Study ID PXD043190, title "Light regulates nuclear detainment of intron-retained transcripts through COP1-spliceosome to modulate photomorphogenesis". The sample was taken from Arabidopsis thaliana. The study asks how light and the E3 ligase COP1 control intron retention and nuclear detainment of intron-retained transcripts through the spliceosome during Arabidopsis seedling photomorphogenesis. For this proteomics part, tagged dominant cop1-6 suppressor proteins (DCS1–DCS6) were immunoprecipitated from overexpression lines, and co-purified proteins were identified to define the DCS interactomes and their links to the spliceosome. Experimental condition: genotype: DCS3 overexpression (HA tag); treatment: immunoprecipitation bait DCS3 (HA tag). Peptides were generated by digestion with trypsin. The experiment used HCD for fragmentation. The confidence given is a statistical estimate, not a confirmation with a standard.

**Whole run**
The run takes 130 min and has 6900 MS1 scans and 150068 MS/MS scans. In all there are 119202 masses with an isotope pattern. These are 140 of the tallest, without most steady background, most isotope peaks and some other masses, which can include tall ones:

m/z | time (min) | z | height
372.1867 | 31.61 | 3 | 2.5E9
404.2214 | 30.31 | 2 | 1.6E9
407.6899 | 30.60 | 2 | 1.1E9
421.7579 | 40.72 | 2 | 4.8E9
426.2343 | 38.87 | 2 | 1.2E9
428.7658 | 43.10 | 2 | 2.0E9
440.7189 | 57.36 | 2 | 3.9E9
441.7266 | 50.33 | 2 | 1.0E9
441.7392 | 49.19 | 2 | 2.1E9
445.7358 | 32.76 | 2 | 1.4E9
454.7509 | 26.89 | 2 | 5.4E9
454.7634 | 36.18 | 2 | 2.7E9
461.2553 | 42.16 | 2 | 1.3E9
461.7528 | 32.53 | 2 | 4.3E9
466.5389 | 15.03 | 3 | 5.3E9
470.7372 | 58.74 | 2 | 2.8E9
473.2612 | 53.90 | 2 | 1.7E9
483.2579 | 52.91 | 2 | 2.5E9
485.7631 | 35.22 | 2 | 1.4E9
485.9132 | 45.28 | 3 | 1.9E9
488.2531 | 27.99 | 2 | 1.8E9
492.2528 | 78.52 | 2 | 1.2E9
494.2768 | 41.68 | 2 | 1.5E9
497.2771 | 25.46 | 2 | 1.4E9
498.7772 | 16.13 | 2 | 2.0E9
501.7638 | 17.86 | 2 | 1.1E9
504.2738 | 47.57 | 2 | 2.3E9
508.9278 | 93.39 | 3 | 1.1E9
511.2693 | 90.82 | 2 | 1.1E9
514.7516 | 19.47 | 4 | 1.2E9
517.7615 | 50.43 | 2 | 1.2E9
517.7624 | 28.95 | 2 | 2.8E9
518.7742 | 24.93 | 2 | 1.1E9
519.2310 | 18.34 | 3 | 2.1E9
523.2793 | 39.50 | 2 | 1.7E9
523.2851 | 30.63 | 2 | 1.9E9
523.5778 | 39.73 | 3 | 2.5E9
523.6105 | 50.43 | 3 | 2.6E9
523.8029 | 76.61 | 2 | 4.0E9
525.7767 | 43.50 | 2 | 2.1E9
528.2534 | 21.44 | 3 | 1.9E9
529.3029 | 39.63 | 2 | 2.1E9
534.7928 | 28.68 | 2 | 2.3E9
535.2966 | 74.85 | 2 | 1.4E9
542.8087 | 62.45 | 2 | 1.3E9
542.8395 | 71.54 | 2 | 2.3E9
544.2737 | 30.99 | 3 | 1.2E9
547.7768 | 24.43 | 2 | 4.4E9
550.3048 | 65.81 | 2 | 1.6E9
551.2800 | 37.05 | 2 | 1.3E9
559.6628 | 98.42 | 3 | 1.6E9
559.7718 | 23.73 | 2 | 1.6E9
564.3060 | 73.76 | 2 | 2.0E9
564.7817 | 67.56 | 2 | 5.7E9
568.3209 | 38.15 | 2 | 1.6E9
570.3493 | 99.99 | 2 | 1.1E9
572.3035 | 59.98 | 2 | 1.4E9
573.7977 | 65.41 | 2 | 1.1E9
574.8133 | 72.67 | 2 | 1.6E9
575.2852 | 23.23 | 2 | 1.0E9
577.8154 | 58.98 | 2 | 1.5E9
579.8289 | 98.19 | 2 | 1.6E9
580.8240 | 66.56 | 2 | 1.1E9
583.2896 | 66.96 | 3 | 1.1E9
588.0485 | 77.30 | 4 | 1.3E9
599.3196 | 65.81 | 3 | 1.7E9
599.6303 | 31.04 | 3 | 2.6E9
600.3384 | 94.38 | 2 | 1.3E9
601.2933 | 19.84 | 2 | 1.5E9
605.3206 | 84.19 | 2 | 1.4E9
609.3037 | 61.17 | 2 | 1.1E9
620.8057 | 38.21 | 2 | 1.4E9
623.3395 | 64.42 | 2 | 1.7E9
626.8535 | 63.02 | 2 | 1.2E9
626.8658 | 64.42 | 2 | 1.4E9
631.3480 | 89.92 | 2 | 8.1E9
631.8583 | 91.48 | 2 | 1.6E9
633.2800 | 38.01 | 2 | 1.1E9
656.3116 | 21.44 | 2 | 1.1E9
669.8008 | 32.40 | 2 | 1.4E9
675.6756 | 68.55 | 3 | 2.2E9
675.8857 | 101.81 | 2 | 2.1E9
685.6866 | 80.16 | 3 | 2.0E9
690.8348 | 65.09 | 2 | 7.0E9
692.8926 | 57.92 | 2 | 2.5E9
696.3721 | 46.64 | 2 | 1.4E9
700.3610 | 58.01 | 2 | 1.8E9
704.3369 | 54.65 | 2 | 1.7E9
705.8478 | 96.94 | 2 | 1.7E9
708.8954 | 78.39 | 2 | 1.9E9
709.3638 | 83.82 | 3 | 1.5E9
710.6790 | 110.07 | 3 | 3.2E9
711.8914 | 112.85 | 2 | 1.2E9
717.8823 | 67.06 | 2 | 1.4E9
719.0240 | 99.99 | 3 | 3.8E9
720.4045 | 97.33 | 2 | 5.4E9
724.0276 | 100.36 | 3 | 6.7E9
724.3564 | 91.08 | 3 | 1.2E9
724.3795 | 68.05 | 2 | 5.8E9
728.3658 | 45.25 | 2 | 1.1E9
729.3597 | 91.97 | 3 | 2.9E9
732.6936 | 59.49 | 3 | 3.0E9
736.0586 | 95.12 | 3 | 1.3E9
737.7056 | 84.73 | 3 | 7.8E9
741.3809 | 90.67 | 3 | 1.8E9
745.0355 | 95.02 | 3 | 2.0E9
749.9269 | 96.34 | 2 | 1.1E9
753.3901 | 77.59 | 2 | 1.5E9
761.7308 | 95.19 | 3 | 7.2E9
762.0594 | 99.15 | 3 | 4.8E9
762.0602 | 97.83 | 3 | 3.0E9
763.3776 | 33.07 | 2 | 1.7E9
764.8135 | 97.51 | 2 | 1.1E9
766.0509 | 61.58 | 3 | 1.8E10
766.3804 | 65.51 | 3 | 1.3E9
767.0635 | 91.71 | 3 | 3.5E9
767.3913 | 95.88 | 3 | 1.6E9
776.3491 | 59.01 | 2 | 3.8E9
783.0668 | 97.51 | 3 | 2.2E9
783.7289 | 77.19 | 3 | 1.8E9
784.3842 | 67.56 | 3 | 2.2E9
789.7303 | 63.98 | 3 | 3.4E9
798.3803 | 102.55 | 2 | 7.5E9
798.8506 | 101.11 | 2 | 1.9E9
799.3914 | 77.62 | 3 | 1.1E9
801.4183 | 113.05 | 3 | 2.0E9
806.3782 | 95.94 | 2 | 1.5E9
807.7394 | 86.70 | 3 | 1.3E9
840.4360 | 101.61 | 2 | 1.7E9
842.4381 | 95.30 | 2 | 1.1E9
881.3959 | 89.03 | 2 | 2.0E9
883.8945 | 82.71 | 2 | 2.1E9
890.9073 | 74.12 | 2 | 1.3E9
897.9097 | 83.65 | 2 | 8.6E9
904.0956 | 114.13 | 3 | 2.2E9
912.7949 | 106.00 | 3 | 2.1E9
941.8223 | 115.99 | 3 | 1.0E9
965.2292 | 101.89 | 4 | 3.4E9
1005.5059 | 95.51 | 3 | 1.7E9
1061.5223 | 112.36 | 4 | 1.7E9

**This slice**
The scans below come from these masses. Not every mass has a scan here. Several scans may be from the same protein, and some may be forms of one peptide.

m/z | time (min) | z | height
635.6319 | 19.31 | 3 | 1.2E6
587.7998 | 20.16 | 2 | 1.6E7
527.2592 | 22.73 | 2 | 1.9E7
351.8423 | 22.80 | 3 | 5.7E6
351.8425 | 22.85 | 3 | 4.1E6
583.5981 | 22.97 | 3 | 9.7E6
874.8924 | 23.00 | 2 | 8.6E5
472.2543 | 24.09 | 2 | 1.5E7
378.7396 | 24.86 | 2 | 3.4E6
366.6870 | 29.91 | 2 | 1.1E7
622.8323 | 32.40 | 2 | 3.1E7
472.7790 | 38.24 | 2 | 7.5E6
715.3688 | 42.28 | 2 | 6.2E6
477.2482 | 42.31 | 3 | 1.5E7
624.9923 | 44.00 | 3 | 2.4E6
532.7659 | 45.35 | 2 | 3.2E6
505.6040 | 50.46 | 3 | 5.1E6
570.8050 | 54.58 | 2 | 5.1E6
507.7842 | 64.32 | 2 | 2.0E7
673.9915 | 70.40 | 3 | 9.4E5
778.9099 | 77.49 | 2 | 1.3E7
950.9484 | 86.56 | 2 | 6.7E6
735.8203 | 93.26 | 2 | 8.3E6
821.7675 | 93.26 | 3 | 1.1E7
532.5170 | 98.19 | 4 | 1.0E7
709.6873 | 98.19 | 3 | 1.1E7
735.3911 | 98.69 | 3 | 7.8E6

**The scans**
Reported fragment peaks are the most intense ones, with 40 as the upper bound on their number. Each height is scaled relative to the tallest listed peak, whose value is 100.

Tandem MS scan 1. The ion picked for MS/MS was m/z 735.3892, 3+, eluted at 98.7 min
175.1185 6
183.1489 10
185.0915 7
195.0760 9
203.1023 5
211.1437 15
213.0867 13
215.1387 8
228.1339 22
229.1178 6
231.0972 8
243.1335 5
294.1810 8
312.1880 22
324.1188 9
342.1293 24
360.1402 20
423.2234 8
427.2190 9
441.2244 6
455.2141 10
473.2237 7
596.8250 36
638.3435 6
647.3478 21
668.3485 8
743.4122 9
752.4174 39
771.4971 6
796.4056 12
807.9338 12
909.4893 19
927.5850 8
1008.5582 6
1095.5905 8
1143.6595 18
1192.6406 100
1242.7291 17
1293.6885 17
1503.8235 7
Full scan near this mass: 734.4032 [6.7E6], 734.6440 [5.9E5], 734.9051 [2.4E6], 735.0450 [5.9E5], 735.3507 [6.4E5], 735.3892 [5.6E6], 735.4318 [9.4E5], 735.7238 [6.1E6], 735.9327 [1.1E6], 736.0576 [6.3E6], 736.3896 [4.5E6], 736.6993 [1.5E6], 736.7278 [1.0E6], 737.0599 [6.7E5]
Best candidate: ETEIVEPLTPSVLQNLEHR, 0.99
Source protein: Coatomer subunit beta-2 (At4g31490, Q9SV20) (or a close relative)
Identified fragments: 1192.6406 y10, 752.4174 y13^2, 596.8250 y10^2, 342.1293 b3-H2O, 228.1339 int. NL, 647.3478 y11^2, 360.1402 b3, 909.4893 y7, 1293.6885 y11, 211.1437 int. PL, 213.0867 b2-H2O, 796.4056 y6, 807.9338 y14-H2O^2, 455.2141 b4-H2O, 183.1489 int. PL-CO, 743.4122 y13-H2O^2, 215.1387 int. LT, 1095.5905 y9, 668.3485 y5, 231.0972 b2, 1503.8235 y13, 185.0915 int. PS, 473.2237 b4, 638.3435 y11-H2O^2, 229.1178 int. VE, 175.1185 y1, 1008.5582 y8, 441.2244 y3, 243.1335 int. EI, 203.1023 a2

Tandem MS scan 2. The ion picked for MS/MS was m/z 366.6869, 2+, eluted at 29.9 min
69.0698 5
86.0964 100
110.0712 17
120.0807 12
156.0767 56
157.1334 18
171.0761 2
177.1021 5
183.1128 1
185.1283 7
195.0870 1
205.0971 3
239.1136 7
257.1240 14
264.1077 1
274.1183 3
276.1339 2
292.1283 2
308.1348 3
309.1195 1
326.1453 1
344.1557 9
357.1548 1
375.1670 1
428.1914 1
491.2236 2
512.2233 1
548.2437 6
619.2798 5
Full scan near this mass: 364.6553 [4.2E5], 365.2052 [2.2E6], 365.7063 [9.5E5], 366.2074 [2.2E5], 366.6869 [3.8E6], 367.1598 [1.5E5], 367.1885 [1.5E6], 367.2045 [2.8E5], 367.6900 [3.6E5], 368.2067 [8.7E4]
Best candidate: IAGFSTH, 0.99
Source protein: Small ribosomal subunit protein eS17z (RPS17A, P49205) (or a close relative)
Identified fragments: 86.0964 L/I immonium, 156.0767 y1, 157.1334 a2, 110.0712 H immonium, 257.1240 y2, 120.0807 F immonium, 344.1557 y3, 239.1136 y2-H2O, 185.1283 b2, 548.2437 y5, 177.1021 int. GF-CO, 619.2798 y6, 205.0971 int. GF, 274.1183 int. GFS-H2O, 491.2236 y4, 292.1283 int. GFS, 276.1339 int. AGF, 326.1453 y3-H2O

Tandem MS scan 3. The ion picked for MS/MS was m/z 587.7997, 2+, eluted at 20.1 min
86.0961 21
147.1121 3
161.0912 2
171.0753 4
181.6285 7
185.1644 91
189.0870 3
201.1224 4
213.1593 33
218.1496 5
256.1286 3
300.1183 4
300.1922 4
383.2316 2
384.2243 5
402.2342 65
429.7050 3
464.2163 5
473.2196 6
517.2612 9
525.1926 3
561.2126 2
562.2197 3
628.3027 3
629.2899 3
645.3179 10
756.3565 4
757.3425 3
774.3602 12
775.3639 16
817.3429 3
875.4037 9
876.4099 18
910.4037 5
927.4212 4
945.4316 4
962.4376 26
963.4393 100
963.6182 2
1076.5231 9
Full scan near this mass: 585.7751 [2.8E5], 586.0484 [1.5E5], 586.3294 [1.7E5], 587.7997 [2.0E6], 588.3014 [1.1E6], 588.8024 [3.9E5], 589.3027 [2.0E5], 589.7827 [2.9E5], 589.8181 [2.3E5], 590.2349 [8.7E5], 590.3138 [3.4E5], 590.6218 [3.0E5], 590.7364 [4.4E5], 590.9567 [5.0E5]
Best candidate: VLSTEQDPSAK, 0.99
Source protein: Coatomer subunit beta-2 (At4g31490, Q9SV20) (or a close relative)
Identified fragments: 185.1644 a2, 402.2342 y4, 213.1593 b2, 962.4376 y9, 86.0961 L/I immonium, 774.3602 y7, 645.3179 y6, 517.2612 y5, 875.4037 y8, 218.1496 y2, 384.2243 y4-H2O, 201.1224 y2-NH3, 756.3565 y7-H2O, 300.1922 b3, 300.1183 int. DPS, 171.0753 int. ST-H2O, 256.1286 int. PSA, 189.0870 int. ST, 757.3425 y7-NH3, 147.1121 y1, 383.2316 b4-H2O, 161.0912 int. ST-CO

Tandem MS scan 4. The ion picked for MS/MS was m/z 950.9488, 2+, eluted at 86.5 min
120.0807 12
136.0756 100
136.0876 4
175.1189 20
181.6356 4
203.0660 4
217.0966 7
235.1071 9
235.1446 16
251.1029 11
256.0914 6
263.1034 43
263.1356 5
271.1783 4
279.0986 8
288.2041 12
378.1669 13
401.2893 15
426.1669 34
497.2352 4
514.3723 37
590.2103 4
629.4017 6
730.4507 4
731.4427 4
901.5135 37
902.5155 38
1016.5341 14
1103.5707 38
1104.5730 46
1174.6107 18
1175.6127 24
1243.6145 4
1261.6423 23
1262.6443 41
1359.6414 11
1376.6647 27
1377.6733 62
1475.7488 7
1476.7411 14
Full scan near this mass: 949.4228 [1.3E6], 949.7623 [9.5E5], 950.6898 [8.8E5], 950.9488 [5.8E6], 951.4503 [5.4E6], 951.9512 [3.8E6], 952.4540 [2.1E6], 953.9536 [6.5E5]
Best candidate: FDYVDSASDGNTDIIIR, 0.99
Source protein: Histone-lysine N-methyltransferase ASHR2 (ASHR2, Q9ZUM9)
Identified fragments: 136.0756 Y immonium, 1104.5730 y10 iso1, 263.1034 b2, 902.5155 y8 iso1, 1103.5707 y10, 901.5135 y8, 514.3723 y4, 426.1669 b3, 1376.6647 y13, 1175.6127 y11 iso1, 1261.6423 y12, 175.1189 y1, 1174.6107 y11, 401.2893 y3, 1016.5341 y9, 378.1669 int. DYV, 120.0807 F immonium, 288.2041 y2, 1359.6414 y13-NH3, 251.1029 int. DY-CO, 235.1071 a2, 279.0986 int. DY, 1475.7488 y14, 629.4017 y5, 203.0660 int. DS, 271.1783 y2-NH3, 730.4507 y6

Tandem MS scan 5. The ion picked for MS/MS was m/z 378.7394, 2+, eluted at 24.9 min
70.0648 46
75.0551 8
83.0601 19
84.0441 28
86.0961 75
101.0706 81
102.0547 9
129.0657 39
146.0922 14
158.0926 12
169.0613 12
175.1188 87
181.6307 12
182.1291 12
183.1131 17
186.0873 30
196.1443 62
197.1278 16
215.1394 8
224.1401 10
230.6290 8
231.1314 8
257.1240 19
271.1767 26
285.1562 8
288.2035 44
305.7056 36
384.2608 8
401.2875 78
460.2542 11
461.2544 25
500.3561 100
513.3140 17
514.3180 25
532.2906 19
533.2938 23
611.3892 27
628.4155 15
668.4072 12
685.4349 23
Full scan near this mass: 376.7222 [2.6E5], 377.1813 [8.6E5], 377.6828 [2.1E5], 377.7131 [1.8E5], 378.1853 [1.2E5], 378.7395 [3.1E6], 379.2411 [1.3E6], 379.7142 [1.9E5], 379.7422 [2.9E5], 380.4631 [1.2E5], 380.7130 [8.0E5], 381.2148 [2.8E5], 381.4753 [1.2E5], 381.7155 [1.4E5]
Best candidate: AGQVILR, 0.99
Source protein: Histone-lysine N-methyltransferase ASHR2 (ASHR2, Q9ZUM9)
Identified fragments: 500.3561 y4, 175.1188 y1, 101.0706 a2, 401.2875 y3, 86.0961 L/I immonium, 288.2035 y2, 129.0657 b2, 186.0873 int. GQ, 84.0441 Q-NH3 immonium, 611.3892 y5-NH3, 271.1767 y2-NH3, 685.4349 y6, 257.1240 b3, 628.4155 y5, 158.0926 y1-NH3, 668.4072 y6-NH3, 285.1562 int. GQV, 384.2608 y3-NH3

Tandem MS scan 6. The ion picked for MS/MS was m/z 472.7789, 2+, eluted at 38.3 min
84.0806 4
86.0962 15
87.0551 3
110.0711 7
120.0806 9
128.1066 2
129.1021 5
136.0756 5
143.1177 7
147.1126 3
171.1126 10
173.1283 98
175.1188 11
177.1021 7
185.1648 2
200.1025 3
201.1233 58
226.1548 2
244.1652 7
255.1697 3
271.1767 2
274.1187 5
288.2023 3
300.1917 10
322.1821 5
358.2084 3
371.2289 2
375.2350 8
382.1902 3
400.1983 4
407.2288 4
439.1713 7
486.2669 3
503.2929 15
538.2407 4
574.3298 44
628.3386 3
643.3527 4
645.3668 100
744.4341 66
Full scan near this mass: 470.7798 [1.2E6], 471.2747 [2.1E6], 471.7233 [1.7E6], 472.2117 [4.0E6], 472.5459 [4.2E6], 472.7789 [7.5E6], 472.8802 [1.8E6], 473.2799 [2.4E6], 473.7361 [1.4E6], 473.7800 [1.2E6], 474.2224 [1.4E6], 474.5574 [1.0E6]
Best candidate: SLVAAQSLR, 0.99
Source protein: Histone-lysine N-methyltransferase ASHR2 (ASHR2, Q9ZUM9)
Identified fragments: 645.3668 y6, 173.1283 a2, 744.4341 y7, 201.1233 b2, 574.3298 y5, 503.2929 y4, 86.0962 L/I immonium, 175.1188 y1, 300.1917 b3, 171.1126 int. VA, 375.2350 y3, 143.1177 int. VA-CO, 486.2669 y4-NH3, 628.3386 y6-NH3, 358.2084 y3-NH3, 200.1025 int. AQ, 288.2023 y2, 371.2289 b4, 271.1767 y2-NH3

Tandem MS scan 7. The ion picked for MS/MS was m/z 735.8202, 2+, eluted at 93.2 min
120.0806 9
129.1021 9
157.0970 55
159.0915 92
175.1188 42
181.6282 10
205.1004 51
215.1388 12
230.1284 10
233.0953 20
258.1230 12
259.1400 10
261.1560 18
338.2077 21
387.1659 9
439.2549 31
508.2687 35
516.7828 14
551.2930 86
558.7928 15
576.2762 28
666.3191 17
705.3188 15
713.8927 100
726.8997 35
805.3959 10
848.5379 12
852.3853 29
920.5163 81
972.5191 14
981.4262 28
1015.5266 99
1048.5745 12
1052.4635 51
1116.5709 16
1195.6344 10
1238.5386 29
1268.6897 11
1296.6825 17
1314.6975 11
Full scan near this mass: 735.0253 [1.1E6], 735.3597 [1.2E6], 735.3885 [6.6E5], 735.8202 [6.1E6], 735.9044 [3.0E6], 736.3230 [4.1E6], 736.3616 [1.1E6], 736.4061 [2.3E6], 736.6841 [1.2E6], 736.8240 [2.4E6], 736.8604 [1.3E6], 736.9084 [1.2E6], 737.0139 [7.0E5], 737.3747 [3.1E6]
Best candidate: TMWAEFEWENK, 0.99
Source protein: Coatomer subunit beta-2 (At4g31490, Q9SV20) (or a close relative)
Identified fragments: 159.0915 W immonium, 205.1004 a2, 1052.4635 y8, 852.3853 y6, 1238.5386 y9, 576.2762 y4, 981.4262 y7, 233.0953 b2, 261.1560 y2, 705.3188 y5, 129.1021 y1-H2O, 387.1659 int. WAE, 120.0806 F immonium

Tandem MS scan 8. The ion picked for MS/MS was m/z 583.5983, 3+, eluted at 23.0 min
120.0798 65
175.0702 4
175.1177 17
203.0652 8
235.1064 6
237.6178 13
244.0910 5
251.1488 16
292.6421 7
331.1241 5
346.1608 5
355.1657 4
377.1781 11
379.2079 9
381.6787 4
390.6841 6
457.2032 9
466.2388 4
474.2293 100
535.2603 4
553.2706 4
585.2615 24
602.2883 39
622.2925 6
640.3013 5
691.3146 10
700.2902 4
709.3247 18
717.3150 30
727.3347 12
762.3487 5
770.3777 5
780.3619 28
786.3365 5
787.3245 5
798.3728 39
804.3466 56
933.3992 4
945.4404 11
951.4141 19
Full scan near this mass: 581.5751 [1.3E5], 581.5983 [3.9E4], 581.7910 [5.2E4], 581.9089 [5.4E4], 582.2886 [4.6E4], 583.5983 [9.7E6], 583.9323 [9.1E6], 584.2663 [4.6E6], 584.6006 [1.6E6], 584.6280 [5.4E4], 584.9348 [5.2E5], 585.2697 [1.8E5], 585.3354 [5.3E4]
Best candidate: LHQSSSSAFSDQPSDR, 0.99
Source protein: Histone-lysine N-methyltransferase ASHR2 (ASHR2, Q9ZUM9)
Identified fragments: 474.2293 y4, 120.0798 F immonium, 804.3466 y7, 798.3728 b8, 602.2883 y5, 717.3150 y6, 780.3619 b8-H2O, 585.2615 y5-NH3, 951.4141 y8, 709.3247 b7-H2O, 175.1177 y1, 251.1488 b2, 237.6178 y4^2, 727.3347 b7, 945.4404 b9, 377.1781 y3, 379.2079 b3, 457.2032 y4-NH3, 203.0652 int. SD, 292.6421 y5-H2O^2, 622.2925 b6-H2O, 235.1064 int. FS, 390.6841 b8-H2O^2, 331.1241 int. SDQ, 786.3365 y7-H2O, 244.0910 int. DQ, 640.3013 b6, 770.3777 a8, 787.3245 y7-NH3, 535.2603 b5-H2O, 466.2388 b4, 553.2706 b5, 933.3992 y8-H2O, 175.0702 int. SS, 355.1657 b7-H2O^2, 700.2902 y6-NH3

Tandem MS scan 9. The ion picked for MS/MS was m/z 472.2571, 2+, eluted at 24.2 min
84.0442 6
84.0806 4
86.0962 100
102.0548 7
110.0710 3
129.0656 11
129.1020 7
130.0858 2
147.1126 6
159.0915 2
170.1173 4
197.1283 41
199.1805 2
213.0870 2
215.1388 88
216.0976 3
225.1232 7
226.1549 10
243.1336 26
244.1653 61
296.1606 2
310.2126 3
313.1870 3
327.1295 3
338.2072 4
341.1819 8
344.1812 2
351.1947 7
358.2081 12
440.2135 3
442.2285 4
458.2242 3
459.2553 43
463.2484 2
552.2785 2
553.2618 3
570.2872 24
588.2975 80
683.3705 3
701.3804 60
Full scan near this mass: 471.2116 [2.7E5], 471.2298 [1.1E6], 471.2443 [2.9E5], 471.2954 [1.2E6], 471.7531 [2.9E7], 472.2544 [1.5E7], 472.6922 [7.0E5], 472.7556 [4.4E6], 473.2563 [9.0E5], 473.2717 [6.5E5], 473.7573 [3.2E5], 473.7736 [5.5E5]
Best candidate: EIIETNPK, 0.99
Source protein: Coatomer subunit beta-2 (At4g31490, Q9SV20) (or a close relative)
Identified fragments: 86.0962 L/I immonium, 215.1388 a2, 588.2975 y5, 244.1653 y2, 701.3804 y6, 459.2553 y4, 243.1336 b2, 570.2872 y5-H2O, 358.2081 y3, 226.1549 y2-H2O, 341.1819 y3-NH3, 129.1020 y1-H2O, 225.1232 b2-H2O, 351.1947 y6^2, 102.0548 a1, 147.1126 y1, 84.0442 E-H2O immonium, 84.0806 K-NH3 immonium, 442.2285 y4-NH3, 338.2072 b3-H2O, 683.3705 y6-H2O, 458.2242 int. IETN, 216.0976 int. TN, 344.1812 int. IET, 130.0858 y1-NH3, 463.2484 precursor-H2O^2

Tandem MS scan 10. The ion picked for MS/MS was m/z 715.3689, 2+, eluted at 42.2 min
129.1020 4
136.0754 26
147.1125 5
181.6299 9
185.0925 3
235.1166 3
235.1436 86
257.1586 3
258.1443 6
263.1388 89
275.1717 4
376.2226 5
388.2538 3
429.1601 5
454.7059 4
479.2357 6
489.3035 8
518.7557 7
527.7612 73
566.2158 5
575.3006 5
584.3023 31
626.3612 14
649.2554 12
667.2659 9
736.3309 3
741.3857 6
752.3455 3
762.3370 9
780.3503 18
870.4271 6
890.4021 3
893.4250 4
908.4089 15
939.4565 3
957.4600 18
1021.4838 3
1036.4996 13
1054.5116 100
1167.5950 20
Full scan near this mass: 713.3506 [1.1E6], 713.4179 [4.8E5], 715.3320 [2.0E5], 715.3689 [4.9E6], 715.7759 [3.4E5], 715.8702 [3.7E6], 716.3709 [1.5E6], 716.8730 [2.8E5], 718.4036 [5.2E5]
Best candidate: YVLPSEDHTIQK, 0.99
Source protein: Coatomer subunit beta-2 (At4g31490, Q9SV20) (or a close relative)
Identified fragments: 1054.5116 y9, 263.1388 b2, 235.1436 a2, 527.7612 y9^2, 584.3023 y10^2, 136.0754 Y immonium, 1167.5950 y10, 957.4600 y8, 626.3612 y5, 1036.4996 y9-H2O, 667.2659 int. PSEDHT, 489.3035 y4, 518.7557 y9-H2O^2, 258.1443 y2-NH3, 870.4271 y7, 479.2357 y8^2, 741.3857 y6, 376.2226 b3, 575.3006 y10-H2O^2, 147.1125 y1, 429.1601 int. PSED, 566.2158 int. PSEDH, 129.1020 y1-H2O, 275.1717 y2, 257.1586 y2-H2O, 185.0925 int. PS, 388.2538 y3, 939.4565 y8-H2O

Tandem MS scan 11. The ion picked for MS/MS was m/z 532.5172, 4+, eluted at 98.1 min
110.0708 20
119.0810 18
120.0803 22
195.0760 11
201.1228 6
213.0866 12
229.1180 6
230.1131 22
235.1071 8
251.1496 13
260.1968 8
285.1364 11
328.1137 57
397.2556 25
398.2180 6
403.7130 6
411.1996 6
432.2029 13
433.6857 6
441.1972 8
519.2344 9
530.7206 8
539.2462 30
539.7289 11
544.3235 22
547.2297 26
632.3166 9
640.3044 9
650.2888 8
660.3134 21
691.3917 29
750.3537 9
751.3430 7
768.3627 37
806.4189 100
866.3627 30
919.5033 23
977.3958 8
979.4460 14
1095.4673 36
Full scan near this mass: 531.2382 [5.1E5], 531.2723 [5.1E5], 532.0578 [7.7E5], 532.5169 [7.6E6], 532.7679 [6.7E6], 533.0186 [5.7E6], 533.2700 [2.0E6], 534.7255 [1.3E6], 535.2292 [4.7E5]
Best candidate: TQTTHAQPDDLIDFFHLK, 0.99
Source protein: Coatomer subunit beta-2 (At4g31490, Q9SV20) (or a close relative)
Identified fragments: 806.4189 y6, 328.1137 int. PDD, 768.3627 b7, 1095.4673 b10, 691.3917 y5, 547.2297 int. DFFH, 397.2556 y3, 919.5033 y7, 544.3235 y4, 120.0803 F immonium, 230.1131 b2, 110.0708 H immonium, 251.1496 int. HL, 432.2029 int. FFH, 213.0866 b2-NH3, 285.1364 b5^2, 539.7289 b10-NH3^2, 640.3044 b6, 750.3537 b7-H2O, 441.1972 int. PDDL, 260.1968 y2, 751.3430 b7-NH3, 229.1180 int. DL, 411.1996 int. TTHA, 403.7130 y6^2, 398.2180 int. FHL, 201.1228 int. DL-CO

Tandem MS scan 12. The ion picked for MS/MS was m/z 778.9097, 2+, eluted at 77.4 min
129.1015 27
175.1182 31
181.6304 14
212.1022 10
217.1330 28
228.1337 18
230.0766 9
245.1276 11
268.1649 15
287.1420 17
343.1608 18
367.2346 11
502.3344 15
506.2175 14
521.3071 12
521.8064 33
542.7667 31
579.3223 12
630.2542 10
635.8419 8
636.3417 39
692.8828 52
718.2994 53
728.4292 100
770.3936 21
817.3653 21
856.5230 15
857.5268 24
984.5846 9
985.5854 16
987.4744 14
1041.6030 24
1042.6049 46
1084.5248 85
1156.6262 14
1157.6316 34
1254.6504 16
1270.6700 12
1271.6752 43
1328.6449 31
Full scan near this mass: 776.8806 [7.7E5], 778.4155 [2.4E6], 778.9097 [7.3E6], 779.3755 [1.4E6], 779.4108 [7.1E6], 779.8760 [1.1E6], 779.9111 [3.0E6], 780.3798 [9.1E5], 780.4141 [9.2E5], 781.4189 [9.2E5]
Best candidate: (+42.01)-MINDGGAKPETLLR, 0.99
Source protein: Histone-lysine N-methyltransferase ASHR2 (ASHR2, Q9ZUM9)
Identified fragments: 728.4292 y6, 175.1182 y1, 1041.6030 y10, 770.3936 precursor-NH3^2, 343.1608 int. IND, 287.1420 b2, 502.3344 y4, 856.5230 y7, 1156.6262 y11, 1270.6700 y12, 521.3071 y10^2, 630.2542 b6, 984.5846 y9, 230.0766 int. DGG, 635.8419 y12^2

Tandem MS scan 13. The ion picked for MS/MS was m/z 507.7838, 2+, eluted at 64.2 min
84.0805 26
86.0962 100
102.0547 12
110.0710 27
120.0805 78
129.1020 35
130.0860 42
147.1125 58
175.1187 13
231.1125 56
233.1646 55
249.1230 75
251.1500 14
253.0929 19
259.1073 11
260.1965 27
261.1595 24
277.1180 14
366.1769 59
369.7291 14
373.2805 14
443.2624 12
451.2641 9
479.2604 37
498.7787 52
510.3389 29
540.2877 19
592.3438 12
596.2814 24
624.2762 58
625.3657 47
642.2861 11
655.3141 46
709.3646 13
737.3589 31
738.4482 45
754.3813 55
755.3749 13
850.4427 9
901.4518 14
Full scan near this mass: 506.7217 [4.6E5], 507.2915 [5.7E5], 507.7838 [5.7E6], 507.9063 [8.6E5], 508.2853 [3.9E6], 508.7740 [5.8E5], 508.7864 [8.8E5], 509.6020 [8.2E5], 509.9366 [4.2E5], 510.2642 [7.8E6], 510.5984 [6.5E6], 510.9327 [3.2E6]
Best candidate: EFLDHIIK, 0.99
Source protein: Coatomer subunit beta-2 (At4g31490, Q9SV20) (or a close relative)
Identified fragments: 86.0962 L/I immonium, 120.0805 F immonium, 249.1230 a2, 366.1769 int. LDH, 147.1125 y1, 624.2762 b5-H2O, 233.1646 int. FL-CO, 498.7787 precursor-H2O^2, 625.3657 y5, 738.4482 y6, 130.0860 y1-NH3, 479.2604 int. LDHI, 129.1020 y1-H2O, 737.3589 b6-H2O, 510.3389 y4, 110.0710 H immonium, 260.1965 y2, 84.0805 K-NH3 immonium, 261.1595 int. FL, 253.0929 int. DH, 369.7291 y6^2, 277.1180 b2, 251.1500 int. HI, 373.2805 y3, 755.3749 b6, 102.0547 a1, 443.2624 y7^2, 642.2861 b5, 259.1073 b2-H2O, 850.4427 b7-H2O

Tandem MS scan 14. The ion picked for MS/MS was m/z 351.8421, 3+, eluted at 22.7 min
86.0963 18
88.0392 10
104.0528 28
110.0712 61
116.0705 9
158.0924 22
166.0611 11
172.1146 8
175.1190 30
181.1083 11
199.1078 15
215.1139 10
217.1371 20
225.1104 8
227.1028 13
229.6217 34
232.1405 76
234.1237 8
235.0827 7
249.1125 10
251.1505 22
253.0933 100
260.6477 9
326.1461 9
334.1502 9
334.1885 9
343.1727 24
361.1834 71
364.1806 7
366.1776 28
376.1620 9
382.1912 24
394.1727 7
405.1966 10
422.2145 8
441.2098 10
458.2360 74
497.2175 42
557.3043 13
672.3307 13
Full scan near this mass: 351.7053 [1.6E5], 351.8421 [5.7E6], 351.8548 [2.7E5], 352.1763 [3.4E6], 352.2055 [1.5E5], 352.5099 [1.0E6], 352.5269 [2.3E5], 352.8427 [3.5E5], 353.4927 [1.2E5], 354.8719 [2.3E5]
Best candidate: MIHDVPEGR, 0.99
Source protein: Histone-lysine N-methyltransferase ASHR2 (ASHR2, Q9ZUM9)
Identified fragments: 253.0933 int. HD, 232.1405 y2, 458.2360 y4, 361.1834 y3, 110.0712 H immonium, 497.2175 b4, 229.6217 y4^2, 175.1190 y1, 104.0528 M immonium, 366.1776 int. IHD, 343.1727 y3-H2O, 382.1912 b3, 158.0924 y1-NH3, 251.1505 int. IH, 217.1371 a2, 86.0963 L/I immonium, 199.1078 int. PE-CO, 227.1028 int. PE, 557.3043 y5, 672.3307 y6, 215.1139 y2-NH3, 441.2098 y4-NH3, 405.1966 y7^2, 249.1125 b4^2, 88.0392 D immonium, 364.1806 b3-H2O

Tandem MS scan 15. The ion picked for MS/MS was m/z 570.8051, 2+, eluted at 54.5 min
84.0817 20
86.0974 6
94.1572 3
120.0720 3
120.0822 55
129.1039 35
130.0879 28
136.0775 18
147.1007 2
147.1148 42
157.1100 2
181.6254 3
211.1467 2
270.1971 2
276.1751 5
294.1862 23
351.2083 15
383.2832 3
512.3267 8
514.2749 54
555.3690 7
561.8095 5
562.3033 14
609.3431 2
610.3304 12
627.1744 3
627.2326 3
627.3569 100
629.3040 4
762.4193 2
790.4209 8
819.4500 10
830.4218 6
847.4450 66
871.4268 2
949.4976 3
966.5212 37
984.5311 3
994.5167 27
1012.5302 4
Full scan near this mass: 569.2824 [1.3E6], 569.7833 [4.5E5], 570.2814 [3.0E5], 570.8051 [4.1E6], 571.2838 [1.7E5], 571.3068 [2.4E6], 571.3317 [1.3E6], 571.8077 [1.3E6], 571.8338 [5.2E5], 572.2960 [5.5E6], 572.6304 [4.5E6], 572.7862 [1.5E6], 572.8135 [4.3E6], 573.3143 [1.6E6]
Best candidate: RLLEDYGFK, 0.99
Source protein: Histone-lysine N-methyltransferase ASHR2 (ASHR2, Q9ZUM9)
Identified fragments: 627.3569 b5, 847.4450 b7, 120.0822 F immonium, 514.2749 y4, 147.1148 y1, 966.5212 a8, 129.1039 y1-H2O, 130.0879 y1-NH3, 994.5167 b8, 294.1862 y2, 84.0817 K-NH3 immonium, 136.0775 Y immonium, 351.2083 y3, 562.3033 precursor-NH3^2, 610.3304 b5-NH3, 819.4500 a7, 512.3267 b4, 790.4209 b6, 86.0974 L/I immonium, 830.4218 b7-NH3, 561.8095 precursor-H2O^2, 276.1751 y2-H2O, 629.3040 y5, 383.2832 b3, 871.4268 y7, 609.3431 b5-H2O, 270.1971 b2

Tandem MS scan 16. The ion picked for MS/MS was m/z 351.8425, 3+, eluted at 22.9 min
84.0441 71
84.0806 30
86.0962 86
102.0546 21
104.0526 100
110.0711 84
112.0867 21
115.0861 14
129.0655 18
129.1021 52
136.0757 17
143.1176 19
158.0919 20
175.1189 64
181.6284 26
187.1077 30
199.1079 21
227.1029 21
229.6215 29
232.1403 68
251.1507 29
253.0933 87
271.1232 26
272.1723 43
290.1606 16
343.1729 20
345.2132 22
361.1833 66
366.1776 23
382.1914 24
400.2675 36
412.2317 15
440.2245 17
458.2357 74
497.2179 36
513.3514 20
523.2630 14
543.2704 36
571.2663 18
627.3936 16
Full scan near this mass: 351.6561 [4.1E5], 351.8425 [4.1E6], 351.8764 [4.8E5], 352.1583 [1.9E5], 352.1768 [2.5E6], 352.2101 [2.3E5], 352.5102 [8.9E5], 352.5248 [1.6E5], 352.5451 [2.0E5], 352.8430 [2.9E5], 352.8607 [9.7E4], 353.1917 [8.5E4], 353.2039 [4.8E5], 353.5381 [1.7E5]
Same precursor as scan 14 and at about the same time. The peaks in common include scan 14's b3, b4, y1, y2, y3, y4 and y4^2.
Best candidate: MIHDVPEGR, 0.99
Source protein: Histone-lysine N-methyltransferase ASHR2 (ASHR2, Q9ZUM9)
Identified fragments: 104.0526 M immonium, 253.0933 int. HD, 86.0962 L/I immonium, 110.0711 H immonium, 458.2357 y4, 84.0441 E-H2O immonium, 232.1403 y2, 361.1833 y3, 175.1189 y1, 497.2179 b4, 251.1507 int. IH, 229.6215 y4^2, 382.1914 b3, 366.1776 int. IHD, 102.0546 E immonium, 112.0867 R-NH3 immonium, 199.1079 int. PE-CO, 227.1029 int. PE, 343.1729 y3-H2O, 158.0919 y1-NH3, 440.2245 y4-H2O

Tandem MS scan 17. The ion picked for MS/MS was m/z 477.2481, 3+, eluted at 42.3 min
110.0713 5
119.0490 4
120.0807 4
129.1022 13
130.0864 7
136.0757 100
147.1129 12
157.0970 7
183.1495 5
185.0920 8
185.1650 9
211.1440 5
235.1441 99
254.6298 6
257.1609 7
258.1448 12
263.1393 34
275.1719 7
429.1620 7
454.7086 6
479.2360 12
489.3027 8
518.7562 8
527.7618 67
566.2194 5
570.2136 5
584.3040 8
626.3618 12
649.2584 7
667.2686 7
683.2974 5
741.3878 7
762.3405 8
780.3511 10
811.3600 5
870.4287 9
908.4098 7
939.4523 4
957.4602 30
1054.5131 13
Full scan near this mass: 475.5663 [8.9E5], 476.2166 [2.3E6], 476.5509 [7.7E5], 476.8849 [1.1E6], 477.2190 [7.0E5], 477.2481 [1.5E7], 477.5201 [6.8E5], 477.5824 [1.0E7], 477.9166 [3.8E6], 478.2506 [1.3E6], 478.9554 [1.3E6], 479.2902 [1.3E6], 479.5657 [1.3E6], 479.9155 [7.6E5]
Same neutral mass as scan 10, at another charge and at about the same time. Recurring here: scan 10's y5, y6, y7, y8, y8^2, y9, y9^2 and y10^2.
Best candidate: YVLPSEDHTIQK, 0.99
Source protein: Coatomer subunit beta-2 (At4g31490, Q9SV20) (or a close relative)
Identified fragments: 136.0757 Y immonium, 235.1441 a2, 527.7618 y9^2, 263.1393 b2, 957.4602 y8, 1054.5131 y9, 129.1022 y1-H2O, 479.2360 y8^2, 147.1129 y1, 258.1448 y2-NH3, 626.3618 y5, 870.4287 y7, 584.3040 y10^2, 518.7562 y9-H2O^2, 185.0920 int. PS, 489.3027 y4, 275.1719 y2, 429.1620 int. PSED, 130.0864 y1-NH3, 257.1609 y2-H2O, 741.3878 y6, 157.0970 int. PS-CO, 667.2686 int. PSEDHT, 211.1440 int. LP, 566.2194 int. PSEDH, 183.1495 int. LP-CO, 110.0713 H immonium, 939.4523 y8-H2O

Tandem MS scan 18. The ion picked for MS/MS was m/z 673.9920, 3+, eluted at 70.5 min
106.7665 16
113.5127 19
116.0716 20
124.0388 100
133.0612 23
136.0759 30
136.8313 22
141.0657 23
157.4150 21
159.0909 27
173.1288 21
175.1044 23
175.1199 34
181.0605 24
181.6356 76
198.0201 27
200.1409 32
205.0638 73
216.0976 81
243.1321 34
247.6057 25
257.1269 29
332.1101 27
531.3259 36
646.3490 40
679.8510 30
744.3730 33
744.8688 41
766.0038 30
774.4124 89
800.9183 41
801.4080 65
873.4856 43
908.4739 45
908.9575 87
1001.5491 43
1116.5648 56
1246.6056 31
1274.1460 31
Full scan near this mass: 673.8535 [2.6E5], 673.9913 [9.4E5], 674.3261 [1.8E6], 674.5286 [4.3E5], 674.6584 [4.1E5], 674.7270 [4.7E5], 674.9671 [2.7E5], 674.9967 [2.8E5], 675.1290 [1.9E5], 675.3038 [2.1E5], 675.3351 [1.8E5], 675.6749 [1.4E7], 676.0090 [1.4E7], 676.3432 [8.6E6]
Best candidate: GM(+15.99)SQLELEDQVQDDLKR, 0.99
Source protein: Coatomer subunit beta-2 (At4g31490, Q9SV20) (or a close relative)
Identified fragments: 774.4124 y6, 205.0638 b2, 1116.5648 y9, 908.4739 y15^2, 1001.5491 y8, 873.4856 y7, 800.9183 y13^2, 744.8688 y12^2 iso1, 646.3490 y5, 531.3259 y4, 175.1199 y1, 744.3730 y12^2, 200.1409 y3-NH3^2, 679.8510 y11^2, 141.0657 b2-CH4SO

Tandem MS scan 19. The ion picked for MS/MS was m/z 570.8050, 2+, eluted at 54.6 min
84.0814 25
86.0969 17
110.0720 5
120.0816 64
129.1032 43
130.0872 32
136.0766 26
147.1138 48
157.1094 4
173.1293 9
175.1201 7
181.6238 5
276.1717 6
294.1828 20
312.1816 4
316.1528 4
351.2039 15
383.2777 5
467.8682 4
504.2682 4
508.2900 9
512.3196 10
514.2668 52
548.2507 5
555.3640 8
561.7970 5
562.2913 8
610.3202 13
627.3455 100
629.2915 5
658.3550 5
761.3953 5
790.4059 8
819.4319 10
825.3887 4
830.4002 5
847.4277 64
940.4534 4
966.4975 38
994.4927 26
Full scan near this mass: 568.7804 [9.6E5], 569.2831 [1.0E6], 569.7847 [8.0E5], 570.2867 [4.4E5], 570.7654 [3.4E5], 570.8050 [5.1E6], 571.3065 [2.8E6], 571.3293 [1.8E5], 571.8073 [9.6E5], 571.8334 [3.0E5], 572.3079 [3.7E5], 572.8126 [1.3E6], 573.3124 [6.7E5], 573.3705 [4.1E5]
The same precursor as scan 15 and at about the same time. Recurring here: that scan's b5, b6, b7, y1, y2, y3, y4 and y5.
Best candidate: RLLEDYGFK, 0.99
Source protein: Histone-lysine N-methyltransferase ASHR2 (ASHR2, Q9ZUM9)
Identified fragments: 627.3455 b5, 120.0816 F immonium, 847.4277 b7, 514.2668 y4, 147.1138 y1, 129.1032 y1-H2O, 966.4975 y8-H2O, 130.0872 y1-NH3, 136.0766 Y immonium, 994.4927 b8, 84.0814 K-NH3 immonium, 294.1828 y2, 86.0969 L/I immonium, 351.2039 y3, 610.3202 b5-NH3, 512.3196 b4, 819.4319 a7, 790.4059 b6, 562.2913 precursor-NH3^2, 276.1717 y2-H2O, 383.2777 b3, 561.7970 precursor-H2O^2, 830.4002 b7-NH3, 629.2915 y5

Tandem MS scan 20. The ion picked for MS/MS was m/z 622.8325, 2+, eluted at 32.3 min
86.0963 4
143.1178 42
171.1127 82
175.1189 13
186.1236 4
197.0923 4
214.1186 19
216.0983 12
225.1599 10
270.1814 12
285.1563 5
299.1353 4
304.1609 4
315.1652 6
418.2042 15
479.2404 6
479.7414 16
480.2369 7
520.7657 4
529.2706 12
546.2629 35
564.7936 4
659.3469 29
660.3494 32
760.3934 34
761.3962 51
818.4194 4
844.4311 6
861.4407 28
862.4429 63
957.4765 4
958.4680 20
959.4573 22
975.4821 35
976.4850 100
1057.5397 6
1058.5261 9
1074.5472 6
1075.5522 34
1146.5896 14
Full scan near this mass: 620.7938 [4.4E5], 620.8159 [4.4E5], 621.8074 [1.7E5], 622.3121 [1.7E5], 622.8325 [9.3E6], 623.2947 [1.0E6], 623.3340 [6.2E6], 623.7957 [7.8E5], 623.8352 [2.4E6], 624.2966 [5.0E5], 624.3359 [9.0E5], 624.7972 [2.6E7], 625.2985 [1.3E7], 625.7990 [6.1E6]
Best candidate: VAVNTTIQNER, 0.99
Source protein: Coatomer subunit beta-2 (At4g31490, Q9SV20) (or a close relative)
Identified fragments: 171.1127 b2, 143.1178 a2, 546.2629 y4, 975.4821 y8, 760.3934 y6, 659.3469 y5, 861.4407 y7, 214.1186 int. VN, 418.2042 y3, 175.1189 y1, 216.0983 int. NT, 529.2706 y9-NH3^2, 270.1814 b3, 1074.5472 y9, 315.1652 int. VNT, 479.2404 y8-H2O^2, 285.1563 int. AVN, 86.0963 L/I immonium, 186.1236 int. VN-CO, 957.4765 y8-H2O, 304.1609 y2

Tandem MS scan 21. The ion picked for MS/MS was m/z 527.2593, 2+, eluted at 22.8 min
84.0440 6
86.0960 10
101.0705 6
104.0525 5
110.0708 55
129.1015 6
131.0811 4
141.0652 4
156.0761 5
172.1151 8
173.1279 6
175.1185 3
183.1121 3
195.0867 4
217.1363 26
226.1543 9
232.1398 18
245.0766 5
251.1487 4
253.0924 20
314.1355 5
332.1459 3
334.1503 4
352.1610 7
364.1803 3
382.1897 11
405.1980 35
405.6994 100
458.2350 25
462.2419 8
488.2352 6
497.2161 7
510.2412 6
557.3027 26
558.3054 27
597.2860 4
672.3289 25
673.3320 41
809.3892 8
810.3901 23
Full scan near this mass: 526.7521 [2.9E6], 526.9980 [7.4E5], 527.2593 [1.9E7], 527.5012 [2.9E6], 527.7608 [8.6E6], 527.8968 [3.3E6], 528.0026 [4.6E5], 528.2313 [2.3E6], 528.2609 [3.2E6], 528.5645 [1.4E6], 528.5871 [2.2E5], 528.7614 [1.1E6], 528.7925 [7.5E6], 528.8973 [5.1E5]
The same neutral mass as scan 14, in a different charge state and at about the same time. Shared peaks include that scan's b3, b4, y1, y2, y4, y5, y6 and y7^2.
Best candidate: MIHDVPEGR, 0.99
Source protein: Histone-lysine N-methyltransferase ASHR2 (ASHR2, Q9ZUM9)
Identified fragments: 110.0708 H immonium, 405.1980 y7^2, 557.3027 y5, 217.1363 a2, 458.2350 y4, 672.3289 y6, 253.0924 int. HD, 232.1398 y2, 382.1897 b3, 86.0960 L/I immonium, 809.3892 y7, 497.2161 b4, 352.1610 int. HDV, 84.0440 E-H2O immonium, 104.0525 M immonium, 251.1487 int. IH, 175.1185 y1, 364.1803 b3-H2O

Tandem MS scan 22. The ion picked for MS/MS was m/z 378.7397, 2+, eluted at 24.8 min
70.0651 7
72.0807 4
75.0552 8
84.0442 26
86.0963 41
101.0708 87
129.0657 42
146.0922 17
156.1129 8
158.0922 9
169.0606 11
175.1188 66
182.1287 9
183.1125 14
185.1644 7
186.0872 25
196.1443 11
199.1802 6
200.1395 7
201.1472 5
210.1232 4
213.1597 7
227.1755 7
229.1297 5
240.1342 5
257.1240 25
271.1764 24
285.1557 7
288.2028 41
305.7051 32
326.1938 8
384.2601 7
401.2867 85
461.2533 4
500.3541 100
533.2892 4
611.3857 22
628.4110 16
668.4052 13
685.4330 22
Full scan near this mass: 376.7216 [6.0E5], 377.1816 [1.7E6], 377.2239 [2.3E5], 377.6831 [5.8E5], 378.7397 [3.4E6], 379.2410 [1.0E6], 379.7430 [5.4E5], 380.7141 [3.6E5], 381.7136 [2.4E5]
Same precursor as scan 5 and at about the same time. The peaks in common include scan 5's b2, b3, y1, y2, y3, y4, y5 and y6.
Best candidate: AGQVILR, 0.99
Source protein: Histone-lysine N-methyltransferase ASHR2 (ASHR2, Q9ZUM9)
Identified fragments: 500.3541 y4, 101.0708 a2, 401.2867 y3, 175.1188 y1, 129.0657 b2, 288.2028 y2, 86.0963 L/I immonium, 84.0442 Q-NH3 immonium, 186.0872 int. GQ, 257.1240 b3, 271.1764 y2-NH3, 685.4330 y6, 611.3857 y5-NH3, 628.4110 y5, 668.4052 y6-NH3, 158.0922 y1-NH3, 384.2601 y3-NH3, 185.1644 int. VI-CO, 213.1597 int. VI, 285.1557 int. GQV, 227.1755 int. IL, 199.1802 int. IL-CO, 229.1297 a3, 72.0807 V immonium

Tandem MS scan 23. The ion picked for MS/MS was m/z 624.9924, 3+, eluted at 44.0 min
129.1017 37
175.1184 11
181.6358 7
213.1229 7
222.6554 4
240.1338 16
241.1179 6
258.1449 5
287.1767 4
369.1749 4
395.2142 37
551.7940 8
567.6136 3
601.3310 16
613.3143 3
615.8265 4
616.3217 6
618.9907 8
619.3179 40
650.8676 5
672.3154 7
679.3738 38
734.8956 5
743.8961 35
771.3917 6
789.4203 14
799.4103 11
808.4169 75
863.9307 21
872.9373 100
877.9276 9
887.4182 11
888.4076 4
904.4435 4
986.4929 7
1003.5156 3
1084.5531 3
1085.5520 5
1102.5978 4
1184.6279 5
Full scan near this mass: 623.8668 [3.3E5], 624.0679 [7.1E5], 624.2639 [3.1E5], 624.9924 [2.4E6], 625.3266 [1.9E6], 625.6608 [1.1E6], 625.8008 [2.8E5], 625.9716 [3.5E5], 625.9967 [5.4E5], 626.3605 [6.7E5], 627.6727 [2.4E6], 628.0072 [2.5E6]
Best candidate: KEEEGVVVVDSEEIRR, 0.99
Source protein: UDP-glycosyltransferase 75D1 (UGT75D1, O23406)
Identified fragments: 872.9373 y15^2, 808.4169 y14^2, 619.3179 precursor-NH3^3, 679.3738 y12^2, 395.2142 y6^2, 743.8961 y13^2, 863.9307 y15-H2O^2, 601.3310 y10^2, 240.1338 b2-H2O, 789.4203 y6, 175.1184 y1, 799.4103 y14-H2O^2, 887.4182 y7-NH3, 618.9907 precursor-H2O^3, 551.7940 y9^2, 986.4929 y8-NH3, 672.3154 b6, 771.3917 b7, 241.1179 b2-NH3, 258.1449 b2, 650.8676 y11^2, 1085.5520 y9-NH3, 734.8956 y13-H2O^2, 1184.6279 y10-NH3, 904.4435 y7, 369.1749 b3-H2O, 222.6554 y3^2, 287.1767 y4^2, 1003.5156 y8, 1084.5531 b10

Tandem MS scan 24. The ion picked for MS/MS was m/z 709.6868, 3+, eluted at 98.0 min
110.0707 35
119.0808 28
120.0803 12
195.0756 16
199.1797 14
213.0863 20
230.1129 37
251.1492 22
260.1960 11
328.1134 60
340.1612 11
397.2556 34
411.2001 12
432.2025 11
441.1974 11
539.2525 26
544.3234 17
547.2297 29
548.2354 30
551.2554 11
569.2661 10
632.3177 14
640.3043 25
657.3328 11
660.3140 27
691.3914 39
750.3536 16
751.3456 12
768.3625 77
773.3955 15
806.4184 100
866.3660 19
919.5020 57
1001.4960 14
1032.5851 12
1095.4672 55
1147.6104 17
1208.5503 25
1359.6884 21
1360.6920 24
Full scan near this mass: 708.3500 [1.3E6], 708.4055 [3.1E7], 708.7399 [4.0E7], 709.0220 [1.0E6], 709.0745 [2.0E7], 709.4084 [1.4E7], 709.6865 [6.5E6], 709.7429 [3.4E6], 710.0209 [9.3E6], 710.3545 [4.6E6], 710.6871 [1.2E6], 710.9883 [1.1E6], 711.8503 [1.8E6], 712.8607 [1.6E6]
Same neutral mass as scan 11, in a different charge state and at about the same time. Recurring here: scan 11's b7, b10, y2, y3, y4, y5, y6 and y7.
Best candidate: TQTTHAQPDDLIDFFHLK, 0.99
Source protein: Coatomer subunit beta-2 (At4g31490, Q9SV20) (or a close relative)
Identified fragments: 806.4184 y6, 768.3625 b7, 328.1134 int. PDD, 919.5020 y7, 1095.4672 b10, 691.3914 y5, 230.1129 b2, 110.0707 H immonium, 397.2556 y3, 548.2354 b10^2, 547.2297 int. DFFH, 1208.5503 b11, 640.3043 b6, 1360.6920 y11 iso1, 251.1492 int. HL, 1359.6884 y11, 213.0863 b2-NH3, 544.3234 y4, 1147.6104 y9, 750.3536 b7-H2O, 1032.5851 y8, 120.0803 F immonium, 411.2001 int. TTHA, 551.2554 b5-H2O, 432.2025 int. FFH, 441.1974 int. PDDL, 260.1960 y2, 340.1612 int. TTH, 569.2661 b5

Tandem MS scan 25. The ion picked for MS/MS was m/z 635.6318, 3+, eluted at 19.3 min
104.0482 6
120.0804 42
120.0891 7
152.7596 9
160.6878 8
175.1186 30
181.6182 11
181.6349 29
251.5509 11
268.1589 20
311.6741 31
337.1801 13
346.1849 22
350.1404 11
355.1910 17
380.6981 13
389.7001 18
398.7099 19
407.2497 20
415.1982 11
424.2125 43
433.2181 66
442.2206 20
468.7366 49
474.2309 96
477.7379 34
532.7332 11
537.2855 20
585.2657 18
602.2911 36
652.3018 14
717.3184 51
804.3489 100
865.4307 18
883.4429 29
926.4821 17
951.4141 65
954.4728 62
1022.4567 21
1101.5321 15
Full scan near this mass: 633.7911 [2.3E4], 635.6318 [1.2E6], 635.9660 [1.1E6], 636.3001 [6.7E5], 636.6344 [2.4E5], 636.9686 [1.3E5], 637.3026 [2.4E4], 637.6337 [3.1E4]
Relative to scan 8, this peptide measures about 156.10 Da heavier. Recurring here: that scan's y1, y4, y5, y6, y7 and y8. Shifted by that mass: scan 8's b2 to 407.2497 (b3 here), b7 to 883.4429 (b8 here), b8 to 954.4728 (b9 here), b9 to 1101.5321 (b10 here).
Best candidate: RLHQSSSSAFSDQPSDR, 0.99
Source protein: Histone-lysine N-methyltransferase ASHR2 (ASHR2, Q9ZUM9)
Identified fragments: 804.3489 y7, 474.2309 y4, 433.2181 b8-H2O^2, 951.4141 y8, 954.4728 b9, 717.3184 y6, 468.7366 b9-H2O^2, 120.0804 F immonium, 602.2911 y5, 477.7379 b9^2, 311.6741 b5^2, 175.1186 y1, 883.4429 b8, 346.1849 b6-H2O^2, 1022.4567 y9, 442.2206 b8^2, 268.1589 b4^2, 407.2497 b3, 398.7099 b7^2, 585.2657 y5-NH3, 389.7001 b7-H2O^2, 865.4307 b8-H2O, 355.1910 b6^2, 926.4821 a9, 1101.5321 b10, 652.3018 b12^2

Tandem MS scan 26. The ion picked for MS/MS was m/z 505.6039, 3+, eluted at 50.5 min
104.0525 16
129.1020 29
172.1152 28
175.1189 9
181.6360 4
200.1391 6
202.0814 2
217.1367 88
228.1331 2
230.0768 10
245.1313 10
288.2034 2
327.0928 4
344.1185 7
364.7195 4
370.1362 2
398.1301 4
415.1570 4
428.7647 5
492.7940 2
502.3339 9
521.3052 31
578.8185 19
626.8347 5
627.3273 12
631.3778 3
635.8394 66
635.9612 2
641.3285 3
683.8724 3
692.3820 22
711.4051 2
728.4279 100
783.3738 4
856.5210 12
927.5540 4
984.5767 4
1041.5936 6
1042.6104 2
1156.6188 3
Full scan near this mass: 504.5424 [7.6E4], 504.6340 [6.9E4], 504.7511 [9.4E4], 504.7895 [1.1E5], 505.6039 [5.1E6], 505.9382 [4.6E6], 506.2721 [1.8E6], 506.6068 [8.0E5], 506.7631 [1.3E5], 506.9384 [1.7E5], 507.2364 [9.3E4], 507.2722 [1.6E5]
Relative to scan 12, the neutral mass is about 42.01 Da lighter. Shared peaks include scan 12's y4, y6, y7, y9, y10, y10^2, y11 and y12^2. Shifted by that mass: that scan's b2 to 245.1313.
Best candidate: MINDGGAKPETLLR, 0.99
Source protein: Histone-lysine N-methyltransferase ASHR2 (ASHR2, Q9ZUM9)
Identified fragments: 728.4279 y6, 217.1367 a2, 635.8394 y12^2, 521.3052 y10^2, 692.3820 y13^2, 578.8185 y11^2, 104.0525 M immonium, 627.3273 y12-NH3^2, 856.5210 y7, 230.0768 int. ND, 245.1313 b2, 175.1189 y1, 502.3339 y4, 344.1185 int. NDGG, 1041.5936 y10, 200.1391 int. AK, 428.7647 y7^2, 626.8347 y12-H2O^2, 364.7195 y6^2, 927.5540 y8, 984.5767 y9, 683.8724 y13-NH3^2, 1156.6188 y11, 631.3778 y5, 202.0814 int. ND-CO, 492.7940 y9^2, 288.2034 y2, 228.1331 int. IN, 711.4051 y6-NH3

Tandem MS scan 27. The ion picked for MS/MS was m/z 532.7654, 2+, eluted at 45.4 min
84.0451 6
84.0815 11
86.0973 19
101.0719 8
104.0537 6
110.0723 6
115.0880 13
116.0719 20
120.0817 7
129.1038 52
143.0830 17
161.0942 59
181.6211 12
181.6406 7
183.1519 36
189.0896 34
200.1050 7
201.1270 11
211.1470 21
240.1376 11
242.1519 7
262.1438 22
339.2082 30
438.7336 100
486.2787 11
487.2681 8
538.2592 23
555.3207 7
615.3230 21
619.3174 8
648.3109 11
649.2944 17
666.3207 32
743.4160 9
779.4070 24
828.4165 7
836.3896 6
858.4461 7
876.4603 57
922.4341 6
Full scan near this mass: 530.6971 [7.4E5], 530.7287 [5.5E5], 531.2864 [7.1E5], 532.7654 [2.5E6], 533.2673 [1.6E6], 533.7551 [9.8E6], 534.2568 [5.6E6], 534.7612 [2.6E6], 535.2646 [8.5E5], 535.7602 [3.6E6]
Best candidate: TSPLQFEKD, 0.99
Source protein: Probable glutathione peroxidase 2 (GPX2, O04922)
Identified fragments: 438.7336 y7^2, 161.0942 a2, 876.4603 y7, 183.1519 int. PL-CO, 189.0896 b2, 666.3207 y5, 339.2082 int. PLQ, 779.4070 y6, 538.2592 y4, 262.1438 y2, 615.3230 int. PLQFE, 211.1470 int. PL, 86.0973 L/I immonium, 649.2944 y5-NH3, 486.2787 int. PLQF, 648.3109 y5-H2O, 84.0815 K-NH3 immonium, 743.4160 int. PLQFEK, 101.0719 Q immonium, 120.0817 F immonium, 242.1519 int. LQ, 858.4461 y7-H2O, 84.0451 E-H2O immonium

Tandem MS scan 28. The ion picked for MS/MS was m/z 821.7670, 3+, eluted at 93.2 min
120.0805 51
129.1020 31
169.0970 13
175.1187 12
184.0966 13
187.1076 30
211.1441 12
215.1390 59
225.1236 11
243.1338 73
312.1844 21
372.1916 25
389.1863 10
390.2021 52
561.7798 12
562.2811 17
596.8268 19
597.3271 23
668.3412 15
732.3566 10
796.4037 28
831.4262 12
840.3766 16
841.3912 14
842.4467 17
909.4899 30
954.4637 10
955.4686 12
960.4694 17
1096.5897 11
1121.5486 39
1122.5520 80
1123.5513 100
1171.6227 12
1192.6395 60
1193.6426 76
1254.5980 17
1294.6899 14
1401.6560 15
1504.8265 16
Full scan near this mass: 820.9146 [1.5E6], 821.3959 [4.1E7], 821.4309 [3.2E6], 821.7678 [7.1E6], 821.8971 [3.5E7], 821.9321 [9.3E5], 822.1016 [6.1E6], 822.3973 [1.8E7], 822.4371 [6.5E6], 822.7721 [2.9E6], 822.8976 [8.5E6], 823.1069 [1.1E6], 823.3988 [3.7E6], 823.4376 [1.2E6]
Relative to scan 1, this peptide measures about 259.13 Da heavier. The peaks in common include scan 1's y1, y5, y6, y7, y10 and y10^2. Shifted by that mass: that scan's b4 to 732.3566 (b6 here).
Best candidate: MKETEIVEPLTPSVLQNLEHR, 0.90
Source protein: Coatomer subunit beta-2 (At4g31490, Q9SV20) (or a close relative)
Identified fragments: 1193.6426 y10 iso1, 1192.6395 y10, 909.4899 y7, 796.4037 y6, 597.3271 y10^2 iso1, 596.8268 y10^2, 960.4694 b8, 668.3412 y5, 175.1187 y1, 831.4262 b7, 389.1863 b3, 732.3566 b6

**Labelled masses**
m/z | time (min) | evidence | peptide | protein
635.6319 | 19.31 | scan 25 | RLHQSSSSAFSDQPSDR | ASHR2
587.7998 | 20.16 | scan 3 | VLSTEQDPSAK | At4g31490 (or a close relative)
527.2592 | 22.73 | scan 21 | MIHDVPEGR | ASHR2
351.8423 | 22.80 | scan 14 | MIHDVPEGR | ASHR2
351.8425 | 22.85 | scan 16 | MIHDVPEGR | ASHR2
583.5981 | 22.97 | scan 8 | LHQSSSSAFSDQPSDR | ASHR2
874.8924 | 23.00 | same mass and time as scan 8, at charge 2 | LHQSSSSAFSDQPSDR | ASHR2
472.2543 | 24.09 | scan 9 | EIIETNPK | At4g31490 (or a close relative)
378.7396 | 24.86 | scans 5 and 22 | AGQVILR | ASHR2
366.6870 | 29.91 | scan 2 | IAGFSTH | RPS17A (or a close relative)
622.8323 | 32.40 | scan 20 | VAVNTTIQNER | At4g31490 (or a close relative)
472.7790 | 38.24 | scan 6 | SLVAAQSLR | ASHR2
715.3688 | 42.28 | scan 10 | YVLPSEDHTIQK | At4g31490 (or a close relative)
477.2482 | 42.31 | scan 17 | YVLPSEDHTIQK | At4g31490 (or a close relative)
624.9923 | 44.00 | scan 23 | KEEEGVVVVDSEEIRR | UGT75D1
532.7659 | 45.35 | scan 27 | TSPLQFEKD | GPX2
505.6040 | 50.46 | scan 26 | MINDGGAKPETLLR | ASHR2
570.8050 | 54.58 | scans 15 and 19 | RLLEDYGFK | ASHR2
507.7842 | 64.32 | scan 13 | EFLDHIIK | At4g31490 (or a close relative)
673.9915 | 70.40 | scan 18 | GM(+15.99)SQLELEDQVQDDLKR | At4g31490 (or a close relative)
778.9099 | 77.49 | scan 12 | (+42.01)-MINDGGAKPETLLR | ASHR2
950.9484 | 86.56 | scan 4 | FDYVDSASDGNTDIIIR | ASHR2
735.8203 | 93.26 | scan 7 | TMWAEFEWENK | At4g31490 (or a close relative)
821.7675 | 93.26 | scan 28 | MKETEIVEPLTPSVLQNLEHR | At4g31490 (or a close relative)
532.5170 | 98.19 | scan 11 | TQTTHAQPDDLIDFFHLK | At4g31490 (or a close relative)
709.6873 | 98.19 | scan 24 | TQTTHAQPDDLIDFFHLK | At4g31490 (or a close relative)
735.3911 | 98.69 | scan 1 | ETEIVEPLTPSVLQNLEHR | At4g31490 (or a close relative)

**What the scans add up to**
- Scans 1, 3, 7, 9, 10, 11, 13, 17, 18, 20, 24 and 28: 10 peptides of Coatomer subunit beta-2 (At4g31490, Q9SV20). These scans cover residues 61-72, 123-143, 178-188, 421-428, 662-679, 683-699 and 842-871 of its 948 residues. Each could also come from a close relative.
- Scans 4, 5, 6, 8, 12, 14, 15, 16, 19, 21, 22, 25 and 26: 8 peptides of Histone-lysine N-methyltransferase ASHR2 (ASHR2, Q9ZUM9). These scans cover residues 1-14, 24-39, 102-118, 238-263 and 282-290 of its 398 residues.